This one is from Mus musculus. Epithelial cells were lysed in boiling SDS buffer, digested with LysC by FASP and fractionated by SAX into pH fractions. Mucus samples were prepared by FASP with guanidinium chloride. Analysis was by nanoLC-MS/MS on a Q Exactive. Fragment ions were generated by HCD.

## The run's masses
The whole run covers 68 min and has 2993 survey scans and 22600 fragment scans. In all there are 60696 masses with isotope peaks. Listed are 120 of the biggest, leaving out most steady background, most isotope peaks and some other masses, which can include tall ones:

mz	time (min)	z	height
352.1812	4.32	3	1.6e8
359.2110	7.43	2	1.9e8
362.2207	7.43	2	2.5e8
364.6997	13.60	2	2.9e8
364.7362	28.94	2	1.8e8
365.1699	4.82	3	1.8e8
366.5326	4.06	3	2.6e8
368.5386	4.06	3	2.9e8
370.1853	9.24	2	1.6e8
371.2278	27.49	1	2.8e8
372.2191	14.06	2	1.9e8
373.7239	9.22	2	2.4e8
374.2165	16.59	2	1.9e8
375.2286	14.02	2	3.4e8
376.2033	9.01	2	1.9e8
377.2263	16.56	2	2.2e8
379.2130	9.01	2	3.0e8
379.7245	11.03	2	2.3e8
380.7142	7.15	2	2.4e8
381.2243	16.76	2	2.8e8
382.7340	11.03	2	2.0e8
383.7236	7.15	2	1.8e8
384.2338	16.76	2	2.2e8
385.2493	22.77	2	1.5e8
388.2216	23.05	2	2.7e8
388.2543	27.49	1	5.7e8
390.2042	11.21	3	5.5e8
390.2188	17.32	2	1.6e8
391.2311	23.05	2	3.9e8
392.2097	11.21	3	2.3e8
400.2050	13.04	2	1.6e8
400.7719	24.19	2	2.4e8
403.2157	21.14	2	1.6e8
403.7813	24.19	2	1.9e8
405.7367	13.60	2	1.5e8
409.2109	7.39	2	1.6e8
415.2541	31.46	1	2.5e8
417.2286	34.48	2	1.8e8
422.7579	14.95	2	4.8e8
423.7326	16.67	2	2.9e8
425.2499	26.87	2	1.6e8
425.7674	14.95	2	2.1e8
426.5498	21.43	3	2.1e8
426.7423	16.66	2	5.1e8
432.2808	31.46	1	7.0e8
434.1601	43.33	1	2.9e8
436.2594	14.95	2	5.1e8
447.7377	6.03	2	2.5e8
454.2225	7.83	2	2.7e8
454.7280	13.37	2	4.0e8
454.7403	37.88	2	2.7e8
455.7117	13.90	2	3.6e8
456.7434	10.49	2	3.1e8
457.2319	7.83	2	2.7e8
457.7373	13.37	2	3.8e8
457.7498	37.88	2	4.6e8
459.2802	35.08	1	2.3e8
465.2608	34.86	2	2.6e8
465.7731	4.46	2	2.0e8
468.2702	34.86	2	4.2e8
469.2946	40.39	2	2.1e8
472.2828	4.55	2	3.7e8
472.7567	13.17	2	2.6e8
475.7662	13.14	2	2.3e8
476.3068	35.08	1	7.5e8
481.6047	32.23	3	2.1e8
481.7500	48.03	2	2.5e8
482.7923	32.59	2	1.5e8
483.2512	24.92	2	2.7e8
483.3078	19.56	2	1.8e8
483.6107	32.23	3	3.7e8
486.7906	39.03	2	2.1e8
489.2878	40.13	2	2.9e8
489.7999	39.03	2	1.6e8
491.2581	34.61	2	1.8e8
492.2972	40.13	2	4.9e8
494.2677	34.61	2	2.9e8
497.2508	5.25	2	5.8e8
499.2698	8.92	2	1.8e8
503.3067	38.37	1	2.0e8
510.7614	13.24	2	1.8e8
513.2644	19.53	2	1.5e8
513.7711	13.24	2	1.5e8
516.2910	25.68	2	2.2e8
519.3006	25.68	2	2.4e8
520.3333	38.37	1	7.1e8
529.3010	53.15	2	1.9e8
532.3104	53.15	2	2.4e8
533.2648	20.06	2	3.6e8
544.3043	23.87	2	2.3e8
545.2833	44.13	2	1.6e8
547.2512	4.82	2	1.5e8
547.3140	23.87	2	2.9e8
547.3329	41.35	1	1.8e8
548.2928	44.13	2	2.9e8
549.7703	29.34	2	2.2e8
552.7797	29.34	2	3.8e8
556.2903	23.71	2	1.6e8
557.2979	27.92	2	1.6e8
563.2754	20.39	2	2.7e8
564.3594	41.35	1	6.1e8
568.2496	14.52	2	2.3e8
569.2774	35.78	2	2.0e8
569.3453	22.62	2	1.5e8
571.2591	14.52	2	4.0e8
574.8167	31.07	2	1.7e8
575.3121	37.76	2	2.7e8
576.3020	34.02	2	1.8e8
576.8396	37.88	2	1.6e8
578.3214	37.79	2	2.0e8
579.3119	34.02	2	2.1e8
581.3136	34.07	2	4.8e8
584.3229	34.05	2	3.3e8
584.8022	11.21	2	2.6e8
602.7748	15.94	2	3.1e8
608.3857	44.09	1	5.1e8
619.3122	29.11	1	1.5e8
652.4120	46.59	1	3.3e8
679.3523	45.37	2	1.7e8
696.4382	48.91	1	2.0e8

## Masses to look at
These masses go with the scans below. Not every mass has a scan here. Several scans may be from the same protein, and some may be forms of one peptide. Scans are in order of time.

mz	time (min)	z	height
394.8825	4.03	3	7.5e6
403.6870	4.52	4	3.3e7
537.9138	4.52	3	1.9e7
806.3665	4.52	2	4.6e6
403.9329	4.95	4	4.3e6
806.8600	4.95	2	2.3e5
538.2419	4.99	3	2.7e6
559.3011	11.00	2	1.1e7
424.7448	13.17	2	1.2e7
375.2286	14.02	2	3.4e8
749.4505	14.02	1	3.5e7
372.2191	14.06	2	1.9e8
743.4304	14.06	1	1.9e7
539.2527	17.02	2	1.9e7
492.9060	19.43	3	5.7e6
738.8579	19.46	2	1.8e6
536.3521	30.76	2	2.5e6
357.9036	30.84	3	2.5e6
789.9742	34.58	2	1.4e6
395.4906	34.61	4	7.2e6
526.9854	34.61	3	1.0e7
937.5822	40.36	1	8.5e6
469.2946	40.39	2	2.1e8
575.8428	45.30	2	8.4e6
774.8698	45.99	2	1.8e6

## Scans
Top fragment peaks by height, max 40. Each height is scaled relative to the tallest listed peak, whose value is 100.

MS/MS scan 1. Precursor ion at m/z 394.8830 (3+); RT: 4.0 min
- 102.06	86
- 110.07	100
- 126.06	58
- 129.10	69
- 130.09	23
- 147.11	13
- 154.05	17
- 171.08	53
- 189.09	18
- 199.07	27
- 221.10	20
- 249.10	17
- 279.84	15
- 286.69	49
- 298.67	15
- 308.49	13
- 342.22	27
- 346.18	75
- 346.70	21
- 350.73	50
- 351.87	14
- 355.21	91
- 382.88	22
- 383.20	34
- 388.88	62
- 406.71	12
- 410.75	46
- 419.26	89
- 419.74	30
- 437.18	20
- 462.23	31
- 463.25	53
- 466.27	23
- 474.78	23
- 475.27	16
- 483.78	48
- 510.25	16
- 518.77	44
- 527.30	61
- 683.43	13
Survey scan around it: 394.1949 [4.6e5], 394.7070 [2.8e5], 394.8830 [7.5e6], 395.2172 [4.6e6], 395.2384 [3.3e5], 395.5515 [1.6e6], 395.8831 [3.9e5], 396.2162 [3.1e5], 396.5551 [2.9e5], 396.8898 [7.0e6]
Candidate: ESEHQRRLK
Chance of being right: 99%
Peak labels: 102.06 = a1, 110.07 = imm H, 129.10 = y1-H2O, 130.09 = y1-NH3, 147.11 = y1, 189.09 = a2, 199.07 = b2-H2O, 279.84 = y6+++, 342.22 = y5-NH3++, 350.73 = y5++, 351.87 = y8+++, 388.88 = prec-H2O+++, 410.75 = y6-NH3++, 419.26 = y6++, 462.23 = b7++, 474.78 = y7-H2O++, 475.27 = y7-NH3++, 483.78 = y7++, 510.25 = b8-NH3++, 518.77 = b8++, 527.30 = y8++, 683.43 = y5-NH3

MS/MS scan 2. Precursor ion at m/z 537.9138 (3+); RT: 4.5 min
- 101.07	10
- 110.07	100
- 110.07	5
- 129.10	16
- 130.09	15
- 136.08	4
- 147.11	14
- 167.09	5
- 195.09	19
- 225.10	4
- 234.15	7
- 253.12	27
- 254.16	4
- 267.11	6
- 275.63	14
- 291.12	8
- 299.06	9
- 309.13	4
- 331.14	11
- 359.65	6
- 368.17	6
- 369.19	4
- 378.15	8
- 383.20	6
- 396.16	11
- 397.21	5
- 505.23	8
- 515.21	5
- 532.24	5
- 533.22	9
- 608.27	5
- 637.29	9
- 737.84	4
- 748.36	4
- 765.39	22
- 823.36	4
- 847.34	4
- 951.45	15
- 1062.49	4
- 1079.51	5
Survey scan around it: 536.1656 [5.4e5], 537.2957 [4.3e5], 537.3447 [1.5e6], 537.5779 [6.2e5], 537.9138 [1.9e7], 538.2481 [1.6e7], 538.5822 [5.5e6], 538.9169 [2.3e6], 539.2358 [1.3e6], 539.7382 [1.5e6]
Candidate: HGNSHQGEPRDYSK
Chance of being right: 99%
Peak labels: 101.07 = imm Q, 110.07 = imm H, 129.10 = y1-H2O, 130.09 = y1-NH3, 136.08 = imm Y, 147.11 = y1, 167.09 = a2, 195.09 = b2, 225.10 = int SH, 234.15 = y2, 254.16 = int PR, 267.11 = b5++, 291.12 = b3-H2O, 309.13 = b3, 331.14 = b6++, 359.65 = b7++, 368.17 = a4, 369.19 = int PRD, 378.15 = b4-H2O, 383.20 = y6++, 396.16 = b4, 397.21 = y3, 505.23 = a5, 515.21 = b5-H2O, 532.24 = prec-NH3+++, 533.22 = b5, 608.27 = b11++, 737.84 = y13++, 748.36 = y6-NH3, 765.39 = y6, 847.34 = b8, 951.45 = y8, 1062.49 = y9-NH3, 1079.51 = y9

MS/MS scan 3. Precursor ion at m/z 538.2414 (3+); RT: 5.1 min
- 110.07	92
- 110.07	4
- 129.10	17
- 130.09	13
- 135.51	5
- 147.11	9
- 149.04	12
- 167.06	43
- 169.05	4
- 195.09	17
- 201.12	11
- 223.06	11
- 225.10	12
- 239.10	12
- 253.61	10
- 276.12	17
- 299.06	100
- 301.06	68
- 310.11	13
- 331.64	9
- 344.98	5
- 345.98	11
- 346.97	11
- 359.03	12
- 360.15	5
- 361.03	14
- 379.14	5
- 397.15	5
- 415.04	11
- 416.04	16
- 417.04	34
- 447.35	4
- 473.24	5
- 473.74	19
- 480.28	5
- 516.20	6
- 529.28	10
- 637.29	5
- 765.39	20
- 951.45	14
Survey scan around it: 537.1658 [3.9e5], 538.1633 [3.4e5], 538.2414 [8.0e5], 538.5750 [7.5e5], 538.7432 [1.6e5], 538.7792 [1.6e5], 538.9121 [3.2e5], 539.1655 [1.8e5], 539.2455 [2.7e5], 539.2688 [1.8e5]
Relative to scan 2, this peptide measures about 0.98 Da heavier. The peaks in common include scan 2's b2, y1, y6 and y8. Shifted by that mass, divided by the ion's charge: scan 2's b3 to 310.11, b4 to 397.15, b6++ to 331.64, b7++ to 360.15.
Candidate: HGN(deam)SHQGEPRDYSK
Chance of being right: 99%
Peak labels: 110.07 = imm H, 129.10 = y1-H2O, 130.09 = y1-NH3, 147.11 = y1, 195.09 = b2, 310.11 = b3, 331.64 = b6++, 360.15 = b7++, 379.14 = b4-H2O, 397.15 = b4, 516.20 = b5-H2O, 765.39 = y6, 951.45 = y8

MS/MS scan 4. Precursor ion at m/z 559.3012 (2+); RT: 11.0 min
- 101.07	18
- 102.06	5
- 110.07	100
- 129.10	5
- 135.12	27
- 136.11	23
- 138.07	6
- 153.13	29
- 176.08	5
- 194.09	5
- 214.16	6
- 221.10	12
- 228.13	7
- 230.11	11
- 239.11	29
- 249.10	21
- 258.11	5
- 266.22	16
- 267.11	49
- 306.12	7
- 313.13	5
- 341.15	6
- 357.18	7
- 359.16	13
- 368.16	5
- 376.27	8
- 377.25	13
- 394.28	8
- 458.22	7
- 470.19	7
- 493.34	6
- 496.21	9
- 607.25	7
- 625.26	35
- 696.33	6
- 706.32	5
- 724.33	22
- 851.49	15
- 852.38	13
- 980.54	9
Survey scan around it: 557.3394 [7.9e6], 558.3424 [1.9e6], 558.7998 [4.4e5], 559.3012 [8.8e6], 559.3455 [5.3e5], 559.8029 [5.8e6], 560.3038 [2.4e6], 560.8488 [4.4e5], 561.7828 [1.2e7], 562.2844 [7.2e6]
Candidate: HETQEVQIK(+6)
Chance of being right: 99%
Peak labels: 101.07 = imm Q, 102.06 = imm E, 110.07 = imm H, 135.12 = y1-H2O, 136.11 = y1-NH3, 153.13 = y1, 228.13 = int VQ, 230.11 = int TQ, 239.11 = a2, 249.10 = b2-H2O, 258.11 = int QE, 266.22 = y2, 267.11 = b2, 313.13 = b5++, 341.15 = int ETQ-H2O, 357.18 = int QEV, 359.16 = int ETQ, 368.16 = b3, 376.27 = y3-H2O, 377.25 = y3-NH3, 394.28 = y3, 458.22 = int TQEV, 493.34 = y4, 496.21 = b4, 607.25 = b5-H2O, 625.26 = b5, 696.33 = a6, 706.32 = b6-H2O, 724.33 = b6, 851.49 = y7, 852.38 = b7, 980.54 = y8

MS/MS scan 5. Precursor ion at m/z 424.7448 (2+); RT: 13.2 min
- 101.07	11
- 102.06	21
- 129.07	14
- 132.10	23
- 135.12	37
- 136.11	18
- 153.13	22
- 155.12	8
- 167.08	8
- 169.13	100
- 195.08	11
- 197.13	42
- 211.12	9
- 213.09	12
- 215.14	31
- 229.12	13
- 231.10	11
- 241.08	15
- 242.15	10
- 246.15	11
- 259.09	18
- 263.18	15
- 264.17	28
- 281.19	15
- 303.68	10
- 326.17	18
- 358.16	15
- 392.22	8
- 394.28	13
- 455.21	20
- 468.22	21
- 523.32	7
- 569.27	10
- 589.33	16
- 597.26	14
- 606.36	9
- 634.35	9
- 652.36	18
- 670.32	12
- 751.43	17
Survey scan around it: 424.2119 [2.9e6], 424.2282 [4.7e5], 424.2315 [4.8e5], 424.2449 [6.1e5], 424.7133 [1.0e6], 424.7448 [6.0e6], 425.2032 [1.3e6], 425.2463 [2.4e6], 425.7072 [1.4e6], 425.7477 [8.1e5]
Candidate: EIPVEQK(+6)
Chance of being right: 98%
Peak labels: 101.07 = imm Q, 102.06 = a1, 135.12 = y1-H2O, 136.11 = y1-NH3, 153.13 = y1, 215.14 = a2, 263.18 = y2-H2O, 264.17 = y2-NH3, 281.19 = y2, 303.68 = y5++, 326.17 = int PVE, 392.22 = y3-H2O, 589.33 = y5-NH3, 606.36 = y5

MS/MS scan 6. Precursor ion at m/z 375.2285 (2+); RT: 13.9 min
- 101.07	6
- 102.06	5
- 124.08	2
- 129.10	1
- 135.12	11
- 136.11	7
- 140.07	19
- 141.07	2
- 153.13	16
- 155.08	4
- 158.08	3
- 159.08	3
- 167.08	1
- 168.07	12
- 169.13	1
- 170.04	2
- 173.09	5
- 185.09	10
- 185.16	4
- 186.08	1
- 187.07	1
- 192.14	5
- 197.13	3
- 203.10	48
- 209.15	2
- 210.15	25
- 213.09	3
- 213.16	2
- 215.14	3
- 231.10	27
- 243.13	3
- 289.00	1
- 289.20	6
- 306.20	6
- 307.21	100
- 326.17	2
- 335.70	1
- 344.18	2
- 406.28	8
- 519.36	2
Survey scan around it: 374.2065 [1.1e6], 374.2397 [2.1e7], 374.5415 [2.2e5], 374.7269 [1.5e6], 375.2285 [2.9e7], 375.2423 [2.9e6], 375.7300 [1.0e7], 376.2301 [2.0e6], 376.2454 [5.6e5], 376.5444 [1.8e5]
Candidate: TEIVPGK(+6)
Chance of being right: 99%
Peak labels: 102.06 = imm E, 135.12 = y1-H2O, 136.11 = y1-NH3, 153.13 = y1, 155.08 = int PG, 169.13 = int VP-CO, 185.16 = int IV-CO, 192.14 = y2-H2O, 197.13 = int VP, 203.10 = a2, 210.15 = y2, 213.09 = b2-H2O, 213.16 = int IV, 215.14 = int EI-CO, 231.10 = b2, 243.13 = int EI, 289.20 = y3-H2O, 307.21 = y3, 326.17 = b3-H2O, 344.18 = b3, 406.28 = y4, 519.36 = y5

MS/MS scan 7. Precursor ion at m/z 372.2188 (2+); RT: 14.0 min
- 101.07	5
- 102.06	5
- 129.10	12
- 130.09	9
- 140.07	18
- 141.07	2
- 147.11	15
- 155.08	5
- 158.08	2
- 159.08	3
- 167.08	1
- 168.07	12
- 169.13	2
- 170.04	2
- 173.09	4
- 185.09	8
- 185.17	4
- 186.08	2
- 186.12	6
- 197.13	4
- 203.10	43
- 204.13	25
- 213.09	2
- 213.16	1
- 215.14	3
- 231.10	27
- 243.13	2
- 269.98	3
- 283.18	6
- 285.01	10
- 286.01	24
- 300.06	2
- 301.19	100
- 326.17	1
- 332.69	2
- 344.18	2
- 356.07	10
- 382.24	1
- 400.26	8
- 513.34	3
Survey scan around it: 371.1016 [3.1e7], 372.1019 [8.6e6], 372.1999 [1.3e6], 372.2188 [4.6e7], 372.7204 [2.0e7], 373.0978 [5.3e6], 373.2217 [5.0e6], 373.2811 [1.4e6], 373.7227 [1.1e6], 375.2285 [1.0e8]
Relative to scan 6, the neutral mass is about 6.02 Da lighter. The peaks in common include that scan's b2 and b3. Moved by the same mass: scan 6's y1 to 147.11, y2 to 204.13, y3 to 301.19, y4 to 400.26, y5 to 513.34.
Candidate: TEIVPGK
Chance of being right: 99%
Peak labels: 102.06 = imm E, 129.10 = y1-H2O, 130.09 = y1-NH3, 147.11 = y1, 155.08 = int PG, 169.13 = int VP-CO, 185.17 = int IV-CO, 186.12 = y2-H2O, 197.13 = int VP, 203.10 = a2, 204.13 = y2, 213.09 = b2-H2O, 213.16 = int IV, 215.14 = int EI-CO, 231.10 = b2, 243.13 = int EI, 283.18 = y3-H2O, 301.19 = y3, 326.17 = b3-H2O, 344.18 = b3, 382.24 = y4-H2O, 400.26 = y4, 513.34 = y5

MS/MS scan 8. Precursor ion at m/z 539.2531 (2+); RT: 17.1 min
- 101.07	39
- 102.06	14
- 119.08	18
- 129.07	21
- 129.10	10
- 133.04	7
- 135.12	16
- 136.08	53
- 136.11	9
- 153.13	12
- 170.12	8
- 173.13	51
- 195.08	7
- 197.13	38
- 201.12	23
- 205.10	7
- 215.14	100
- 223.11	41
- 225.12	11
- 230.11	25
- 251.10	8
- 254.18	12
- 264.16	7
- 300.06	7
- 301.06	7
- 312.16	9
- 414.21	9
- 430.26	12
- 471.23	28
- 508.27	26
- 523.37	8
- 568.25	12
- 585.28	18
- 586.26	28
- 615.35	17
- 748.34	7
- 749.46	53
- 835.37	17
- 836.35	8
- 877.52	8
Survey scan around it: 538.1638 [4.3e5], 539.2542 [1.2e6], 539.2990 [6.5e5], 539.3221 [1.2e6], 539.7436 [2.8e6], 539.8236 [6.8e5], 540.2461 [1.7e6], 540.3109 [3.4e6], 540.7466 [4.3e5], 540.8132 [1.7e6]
Candidate: EISYNGC(cam)TK(+6)
Chance of being right: 99%
Peak labels: 102.06 = a1, 133.04 = imm C(cam), 135.12 = y1-H2O, 136.08 = imm Y, 136.11 = y1-NH3, 153.13 = y1, 215.14 = a2, 225.12 = b2-H2O, 254.18 = y2, 312.16 = b3-H2O, 414.21 = y3, 471.23 = y4, 568.25 = y5-NH3, 585.28 = y5, 748.34 = y6, 835.37 = y7

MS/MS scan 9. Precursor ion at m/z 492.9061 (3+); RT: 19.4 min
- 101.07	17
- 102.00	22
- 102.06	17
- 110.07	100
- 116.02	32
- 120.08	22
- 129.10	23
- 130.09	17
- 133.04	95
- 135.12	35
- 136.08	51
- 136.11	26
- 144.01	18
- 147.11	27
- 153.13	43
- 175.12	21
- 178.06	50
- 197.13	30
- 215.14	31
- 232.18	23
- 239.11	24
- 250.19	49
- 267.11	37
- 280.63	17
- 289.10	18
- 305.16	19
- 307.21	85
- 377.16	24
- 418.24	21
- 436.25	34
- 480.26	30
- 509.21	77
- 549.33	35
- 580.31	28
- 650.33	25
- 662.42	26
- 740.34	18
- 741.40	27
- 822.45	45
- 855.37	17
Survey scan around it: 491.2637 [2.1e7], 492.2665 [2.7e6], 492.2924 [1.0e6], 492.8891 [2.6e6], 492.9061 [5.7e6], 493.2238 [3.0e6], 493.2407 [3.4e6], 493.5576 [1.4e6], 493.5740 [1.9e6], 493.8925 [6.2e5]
Candidate: C(cam)QQTHC(cam)IIEGPK(+6)
Chance of being right: 99%
Peak labels: 101.07 = imm Q, 102.06 = imm E, 110.07 = imm H, 133.04 = a1, 135.12 = y1-H2O, 136.11 = y1-NH3, 153.13 = y1, 232.18 = y2-H2O, 239.11 = int TH, 250.19 = y2, 289.10 = b2, 307.21 = y3, 418.24 = y4-H2O, 436.25 = y4, 480.26 = y8++, 549.33 = y5, 650.33 = y11-NH3++, 662.42 = y6, 822.45 = y7

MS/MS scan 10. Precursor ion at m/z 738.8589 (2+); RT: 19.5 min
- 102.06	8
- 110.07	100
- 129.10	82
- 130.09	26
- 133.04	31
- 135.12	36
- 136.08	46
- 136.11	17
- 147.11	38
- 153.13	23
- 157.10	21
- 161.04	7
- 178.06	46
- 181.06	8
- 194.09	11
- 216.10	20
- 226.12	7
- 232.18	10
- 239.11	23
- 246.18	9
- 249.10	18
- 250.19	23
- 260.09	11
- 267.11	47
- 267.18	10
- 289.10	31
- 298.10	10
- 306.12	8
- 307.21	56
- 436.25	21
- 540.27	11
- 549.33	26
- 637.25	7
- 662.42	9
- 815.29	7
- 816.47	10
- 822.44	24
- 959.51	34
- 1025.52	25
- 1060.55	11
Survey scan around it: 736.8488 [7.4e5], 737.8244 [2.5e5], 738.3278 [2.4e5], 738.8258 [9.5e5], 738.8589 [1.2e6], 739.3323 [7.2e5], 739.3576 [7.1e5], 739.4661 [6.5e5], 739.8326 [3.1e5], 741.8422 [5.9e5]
Same neutral mass as scan 9, in a different charge state and at about the same time. Recurring here: that scan's b2, y1, y2, y3, y4, y5, y6 and y7.
Candidate: C(cam)QQTHC(cam)IIEGPK(+6)
Chance of being right: 99%
Peak labels: 102.06 = imm E, 110.07 = imm H, 133.04 = a1, 135.12 = y1-H2O, 136.11 = y1-NH3, 153.13 = y1, 232.18 = y2-H2O, 239.11 = int TH, 250.19 = y2, 289.10 = b2, 298.10 = int HC(cam), 307.21 = y3, 436.25 = y4, 549.33 = y5, 637.25 = b5-H2O, 662.42 = y6, 815.29 = b6, 822.44 = y7, 959.51 = y8, 1060.55 = y9

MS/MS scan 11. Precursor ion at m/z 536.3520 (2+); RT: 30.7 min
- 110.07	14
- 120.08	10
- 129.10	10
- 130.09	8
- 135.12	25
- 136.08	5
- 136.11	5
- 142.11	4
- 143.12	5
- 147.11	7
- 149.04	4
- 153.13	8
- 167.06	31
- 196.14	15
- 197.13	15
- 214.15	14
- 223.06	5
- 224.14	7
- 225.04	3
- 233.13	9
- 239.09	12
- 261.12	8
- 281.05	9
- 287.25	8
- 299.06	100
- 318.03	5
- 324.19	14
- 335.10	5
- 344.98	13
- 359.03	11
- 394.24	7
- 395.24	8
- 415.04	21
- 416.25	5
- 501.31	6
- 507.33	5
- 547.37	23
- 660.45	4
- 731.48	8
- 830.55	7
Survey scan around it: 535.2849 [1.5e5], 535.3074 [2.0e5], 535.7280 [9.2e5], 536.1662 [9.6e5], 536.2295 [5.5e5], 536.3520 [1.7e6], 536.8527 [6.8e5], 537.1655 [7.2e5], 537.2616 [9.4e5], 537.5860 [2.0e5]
Candidate: QLVALPYK(+6)K(+6)
Chance of being right: 99%
Peak labels: 135.12 = y1-H2O, 136.08 = imm Y, 136.11 = y1-NH3, 153.13 = y1, 214.15 = a2, 224.14 = b2-H2O, 287.25 = y2, 324.19 = b3-NH3, 394.24 = b4-H2O, 395.24 = int PYK(+6), 507.33 = b5-H2O, 547.37 = y4, 660.45 = y5, 731.48 = y6, 830.55 = y7

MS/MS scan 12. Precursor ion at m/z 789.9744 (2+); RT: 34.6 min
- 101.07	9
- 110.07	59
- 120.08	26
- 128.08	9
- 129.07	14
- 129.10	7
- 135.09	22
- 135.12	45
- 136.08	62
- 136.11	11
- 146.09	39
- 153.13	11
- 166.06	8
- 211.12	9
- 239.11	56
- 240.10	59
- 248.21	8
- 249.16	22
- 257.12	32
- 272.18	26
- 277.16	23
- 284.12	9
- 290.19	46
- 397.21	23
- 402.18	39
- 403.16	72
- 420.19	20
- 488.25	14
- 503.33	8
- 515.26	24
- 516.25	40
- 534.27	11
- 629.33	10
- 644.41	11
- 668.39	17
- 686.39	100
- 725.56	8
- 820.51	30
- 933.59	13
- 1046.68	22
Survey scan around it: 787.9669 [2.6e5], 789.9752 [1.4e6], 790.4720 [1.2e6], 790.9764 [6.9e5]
Candidate: QQYIILK(+6)PGEIHK(+6)
Chance of being right: 99%
Peak labels: 101.07 = a1, 110.07 = imm H, 135.12 = y1-H2O, 136.08 = imm Y, 136.11 = y1-NH3, 153.13 = y1, 239.11 = b2-H2O, 240.10 = b2-NH3, 248.21 = int LK(+6), 249.16 = int YI-CO, 257.12 = b2, 272.18 = y2-H2O, 277.16 = int YI, 284.12 = int PGE, 290.19 = y2, 397.21 = int PGEI, 402.18 = b3-H2O, 403.16 = b3-NH3, 420.19 = b3, 503.33 = int YIIL, 515.26 = b4-H2O, 516.25 = b4-NH3, 534.27 = int PGEIH, 629.33 = b5-NH3, 668.39 = y6-H2O, 686.39 = y6, 820.51 = y7, 933.59 = y8, 1046.68 = y9

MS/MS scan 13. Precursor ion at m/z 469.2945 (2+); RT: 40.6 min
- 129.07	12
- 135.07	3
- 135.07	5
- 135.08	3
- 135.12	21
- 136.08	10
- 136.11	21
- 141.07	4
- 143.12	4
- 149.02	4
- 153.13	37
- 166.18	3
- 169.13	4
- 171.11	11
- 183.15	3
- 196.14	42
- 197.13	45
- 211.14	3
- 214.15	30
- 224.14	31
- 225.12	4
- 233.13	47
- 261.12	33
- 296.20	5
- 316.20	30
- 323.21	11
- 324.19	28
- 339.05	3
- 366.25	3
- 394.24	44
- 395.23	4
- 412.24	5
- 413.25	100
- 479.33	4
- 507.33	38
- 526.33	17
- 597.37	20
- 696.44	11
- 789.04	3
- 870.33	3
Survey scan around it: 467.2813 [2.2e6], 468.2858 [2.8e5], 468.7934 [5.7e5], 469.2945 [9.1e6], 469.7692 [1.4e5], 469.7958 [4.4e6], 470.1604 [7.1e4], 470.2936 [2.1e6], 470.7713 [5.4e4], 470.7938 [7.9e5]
Compared with scan 11, this peptide measures about 134.11 Da lighter. Recurring here: scan 11's y1. Moved by the same mass: scan 11's y4 to 413.25 (y3 here), y5 to 526.33 (y4 here), y6 to 597.37 (y5 here), y7 to 696.44 (y6 here).
Candidate: QLVALPYK(+6)
Chance of being right: 99%
Peak labels: 135.12 = y1-H2O, 136.08 = imm Y, 136.11 = y1-NH3, 143.12 = int VA-CO, 153.13 = y1, 171.11 = int VA, 183.15 = int LP-CO, 211.14 = int LP, 214.15 = a2, 224.14 = b2-H2O, 225.12 = b2-NH3, 233.13 = int PY-CO, 261.12 = int PY, 316.20 = y2, 323.21 = b3-H2O, 324.19 = b3-NH3, 394.24 = b4-H2O, 395.23 = y3-H2O, 413.25 = y3, 507.33 = b5-H2O, 526.33 = y4, 597.37 = y5, 696.44 = y6

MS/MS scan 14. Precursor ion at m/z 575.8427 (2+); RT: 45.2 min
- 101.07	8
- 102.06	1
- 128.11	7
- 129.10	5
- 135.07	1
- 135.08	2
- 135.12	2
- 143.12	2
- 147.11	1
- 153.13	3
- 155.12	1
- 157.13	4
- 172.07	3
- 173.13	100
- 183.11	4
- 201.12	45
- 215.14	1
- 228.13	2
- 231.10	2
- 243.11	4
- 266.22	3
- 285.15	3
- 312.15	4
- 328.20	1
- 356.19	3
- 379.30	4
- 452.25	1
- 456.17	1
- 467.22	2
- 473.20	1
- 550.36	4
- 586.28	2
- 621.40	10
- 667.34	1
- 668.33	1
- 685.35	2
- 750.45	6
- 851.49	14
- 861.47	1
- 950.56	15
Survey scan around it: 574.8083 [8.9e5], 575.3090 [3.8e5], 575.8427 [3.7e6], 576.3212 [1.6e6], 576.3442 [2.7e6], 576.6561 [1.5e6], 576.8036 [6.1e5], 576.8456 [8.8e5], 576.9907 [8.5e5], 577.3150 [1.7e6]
Candidate: TVVTEAGNLLK(+6)
Chance of being right: 99%
Peak labels: 102.06 = imm E, 135.12 = y1-H2O, 153.13 = y1, 172.07 = int GN, 173.13 = a2, 183.11 = b2-H2O, 201.12 = b2, 228.13 = int NL, 231.10 = int TE, 243.11 = int AGN, 266.22 = y2, 285.15 = int GNL, 356.19 = int AGNL, 379.30 = y3, 550.36 = y5, 621.40 = y6, 750.45 = y7, 851.49 = y8, 950.56 = y9

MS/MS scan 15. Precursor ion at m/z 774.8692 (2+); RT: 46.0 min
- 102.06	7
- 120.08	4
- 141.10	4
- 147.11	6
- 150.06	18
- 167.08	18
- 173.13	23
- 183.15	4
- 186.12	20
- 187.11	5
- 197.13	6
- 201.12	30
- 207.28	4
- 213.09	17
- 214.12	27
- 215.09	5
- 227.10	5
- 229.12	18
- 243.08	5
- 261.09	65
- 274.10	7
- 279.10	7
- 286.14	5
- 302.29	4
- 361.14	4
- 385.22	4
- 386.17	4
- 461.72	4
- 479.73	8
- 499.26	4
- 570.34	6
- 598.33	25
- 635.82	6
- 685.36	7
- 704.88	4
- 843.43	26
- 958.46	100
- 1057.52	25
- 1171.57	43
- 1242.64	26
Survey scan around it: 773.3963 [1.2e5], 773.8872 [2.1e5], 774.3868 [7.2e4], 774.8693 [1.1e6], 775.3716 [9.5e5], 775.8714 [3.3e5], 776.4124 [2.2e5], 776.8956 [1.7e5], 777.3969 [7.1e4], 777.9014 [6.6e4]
Candidate: DLRNVSTGDVNVEM
Chance of being right: 99%
Peak labels: 102.06 = imm E, 150.06 = y1, 186.12 = int NV-CO, 187.11 = int VS, 201.12 = a2, 214.12 = int NV, 229.12 = b2, 261.09 = y2-H2O, 274.10 = int TGD, 279.10 = y2, 361.14 = int STGD, 385.22 = b3, 386.17 = int GDVN, 479.73 = b9++, 499.26 = b4, 570.34 = a5, 598.33 = b5, 635.82 = b12++, 685.36 = b6, 843.43 = b8, 958.46 = b9, 1057.52 = b10, 1171.57 = b11

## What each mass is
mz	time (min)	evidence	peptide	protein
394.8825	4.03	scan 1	ESEHQRRLK	Chchd3
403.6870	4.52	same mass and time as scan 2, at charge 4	HGNSHQGEPRDYSK	KRT10 of Homo sapiens (or a close relative), a contaminant
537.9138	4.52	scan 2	HGNSHQGEPRDYSK	KRT10 of Homo sapiens (or a close relative), a contaminant
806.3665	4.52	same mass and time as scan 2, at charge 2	HGNSHQGEPRDYSK	KRT10 of Homo sapiens (or a close relative), a contaminant
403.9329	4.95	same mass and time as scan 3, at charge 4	HGN(deam)SHQGEPRDYSK	KRT10 of Homo sapiens (or a close relative), a contaminant
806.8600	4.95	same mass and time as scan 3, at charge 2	HGN(deam)SHQGEPRDYSK	KRT10 of Homo sapiens (or a close relative), a contaminant
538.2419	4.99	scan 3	HGN(deam)SHQGEPRDYSK	KRT10 of Homo sapiens (or a close relative), a contaminant
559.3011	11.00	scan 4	HETQEVQIK(+6)	Muc2
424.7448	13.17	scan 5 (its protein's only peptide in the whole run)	EIPVEQK(+6)	Ddx21 (rests on one peptide)
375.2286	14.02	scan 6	TEIVPGK(+6)	Muc2
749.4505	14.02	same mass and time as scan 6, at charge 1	TEIVPGK(+6)	Muc2
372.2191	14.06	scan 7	TEIVPGK	Muc2
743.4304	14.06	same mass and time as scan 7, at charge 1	TEIVPGK	Muc2
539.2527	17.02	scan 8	EISYNGC(cam)TK(+6)	Muc2
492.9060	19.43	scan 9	C(cam)QQTHC(cam)IIEGPK(+6)	Muc2
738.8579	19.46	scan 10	C(cam)QQTHC(cam)IIEGPK(+6)	Muc2
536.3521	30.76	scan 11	QLVALPYK(+6)K(+6)	Muc2
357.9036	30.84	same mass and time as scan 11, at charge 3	QLVALPYK(+6)K(+6)	Muc2
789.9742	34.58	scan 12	QQYIILK(+6)PGEIHK(+6)	Muc2
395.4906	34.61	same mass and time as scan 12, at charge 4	QQYIILK(+6)PGEIHK(+6)	Muc2
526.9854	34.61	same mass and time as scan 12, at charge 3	QQYIILK(+6)PGEIHK(+6)	Muc2
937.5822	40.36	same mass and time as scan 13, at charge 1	QLVALPYK(+6)	Muc2
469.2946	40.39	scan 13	QLVALPYK(+6)	Muc2
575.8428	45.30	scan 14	TVVTEAGNLLK(+6)	Psap
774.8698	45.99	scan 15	DLRNVSTGDVNVEM	KRT10 of Homo sapiens (or a close relative), a contaminant

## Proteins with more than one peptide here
- Scans 2, 3 and 15: 2 peptides of Keratin, type I cytoskeletal 10 (KRT10, P13645, Homo sapiens), a common contaminant. These scans cover residues 185-198 and 293-306 of its 584 residues.
- Scans 4, 6, 7, 8, 9, 10, 11, 12 and 13: 7 peptides of Mucin-2 (Muc2, Q80Z19). These scans cover residues 3944-3952, 3968-3976, 4303-4309, 4386-4410 and 4479-4487 of its 4576 residues.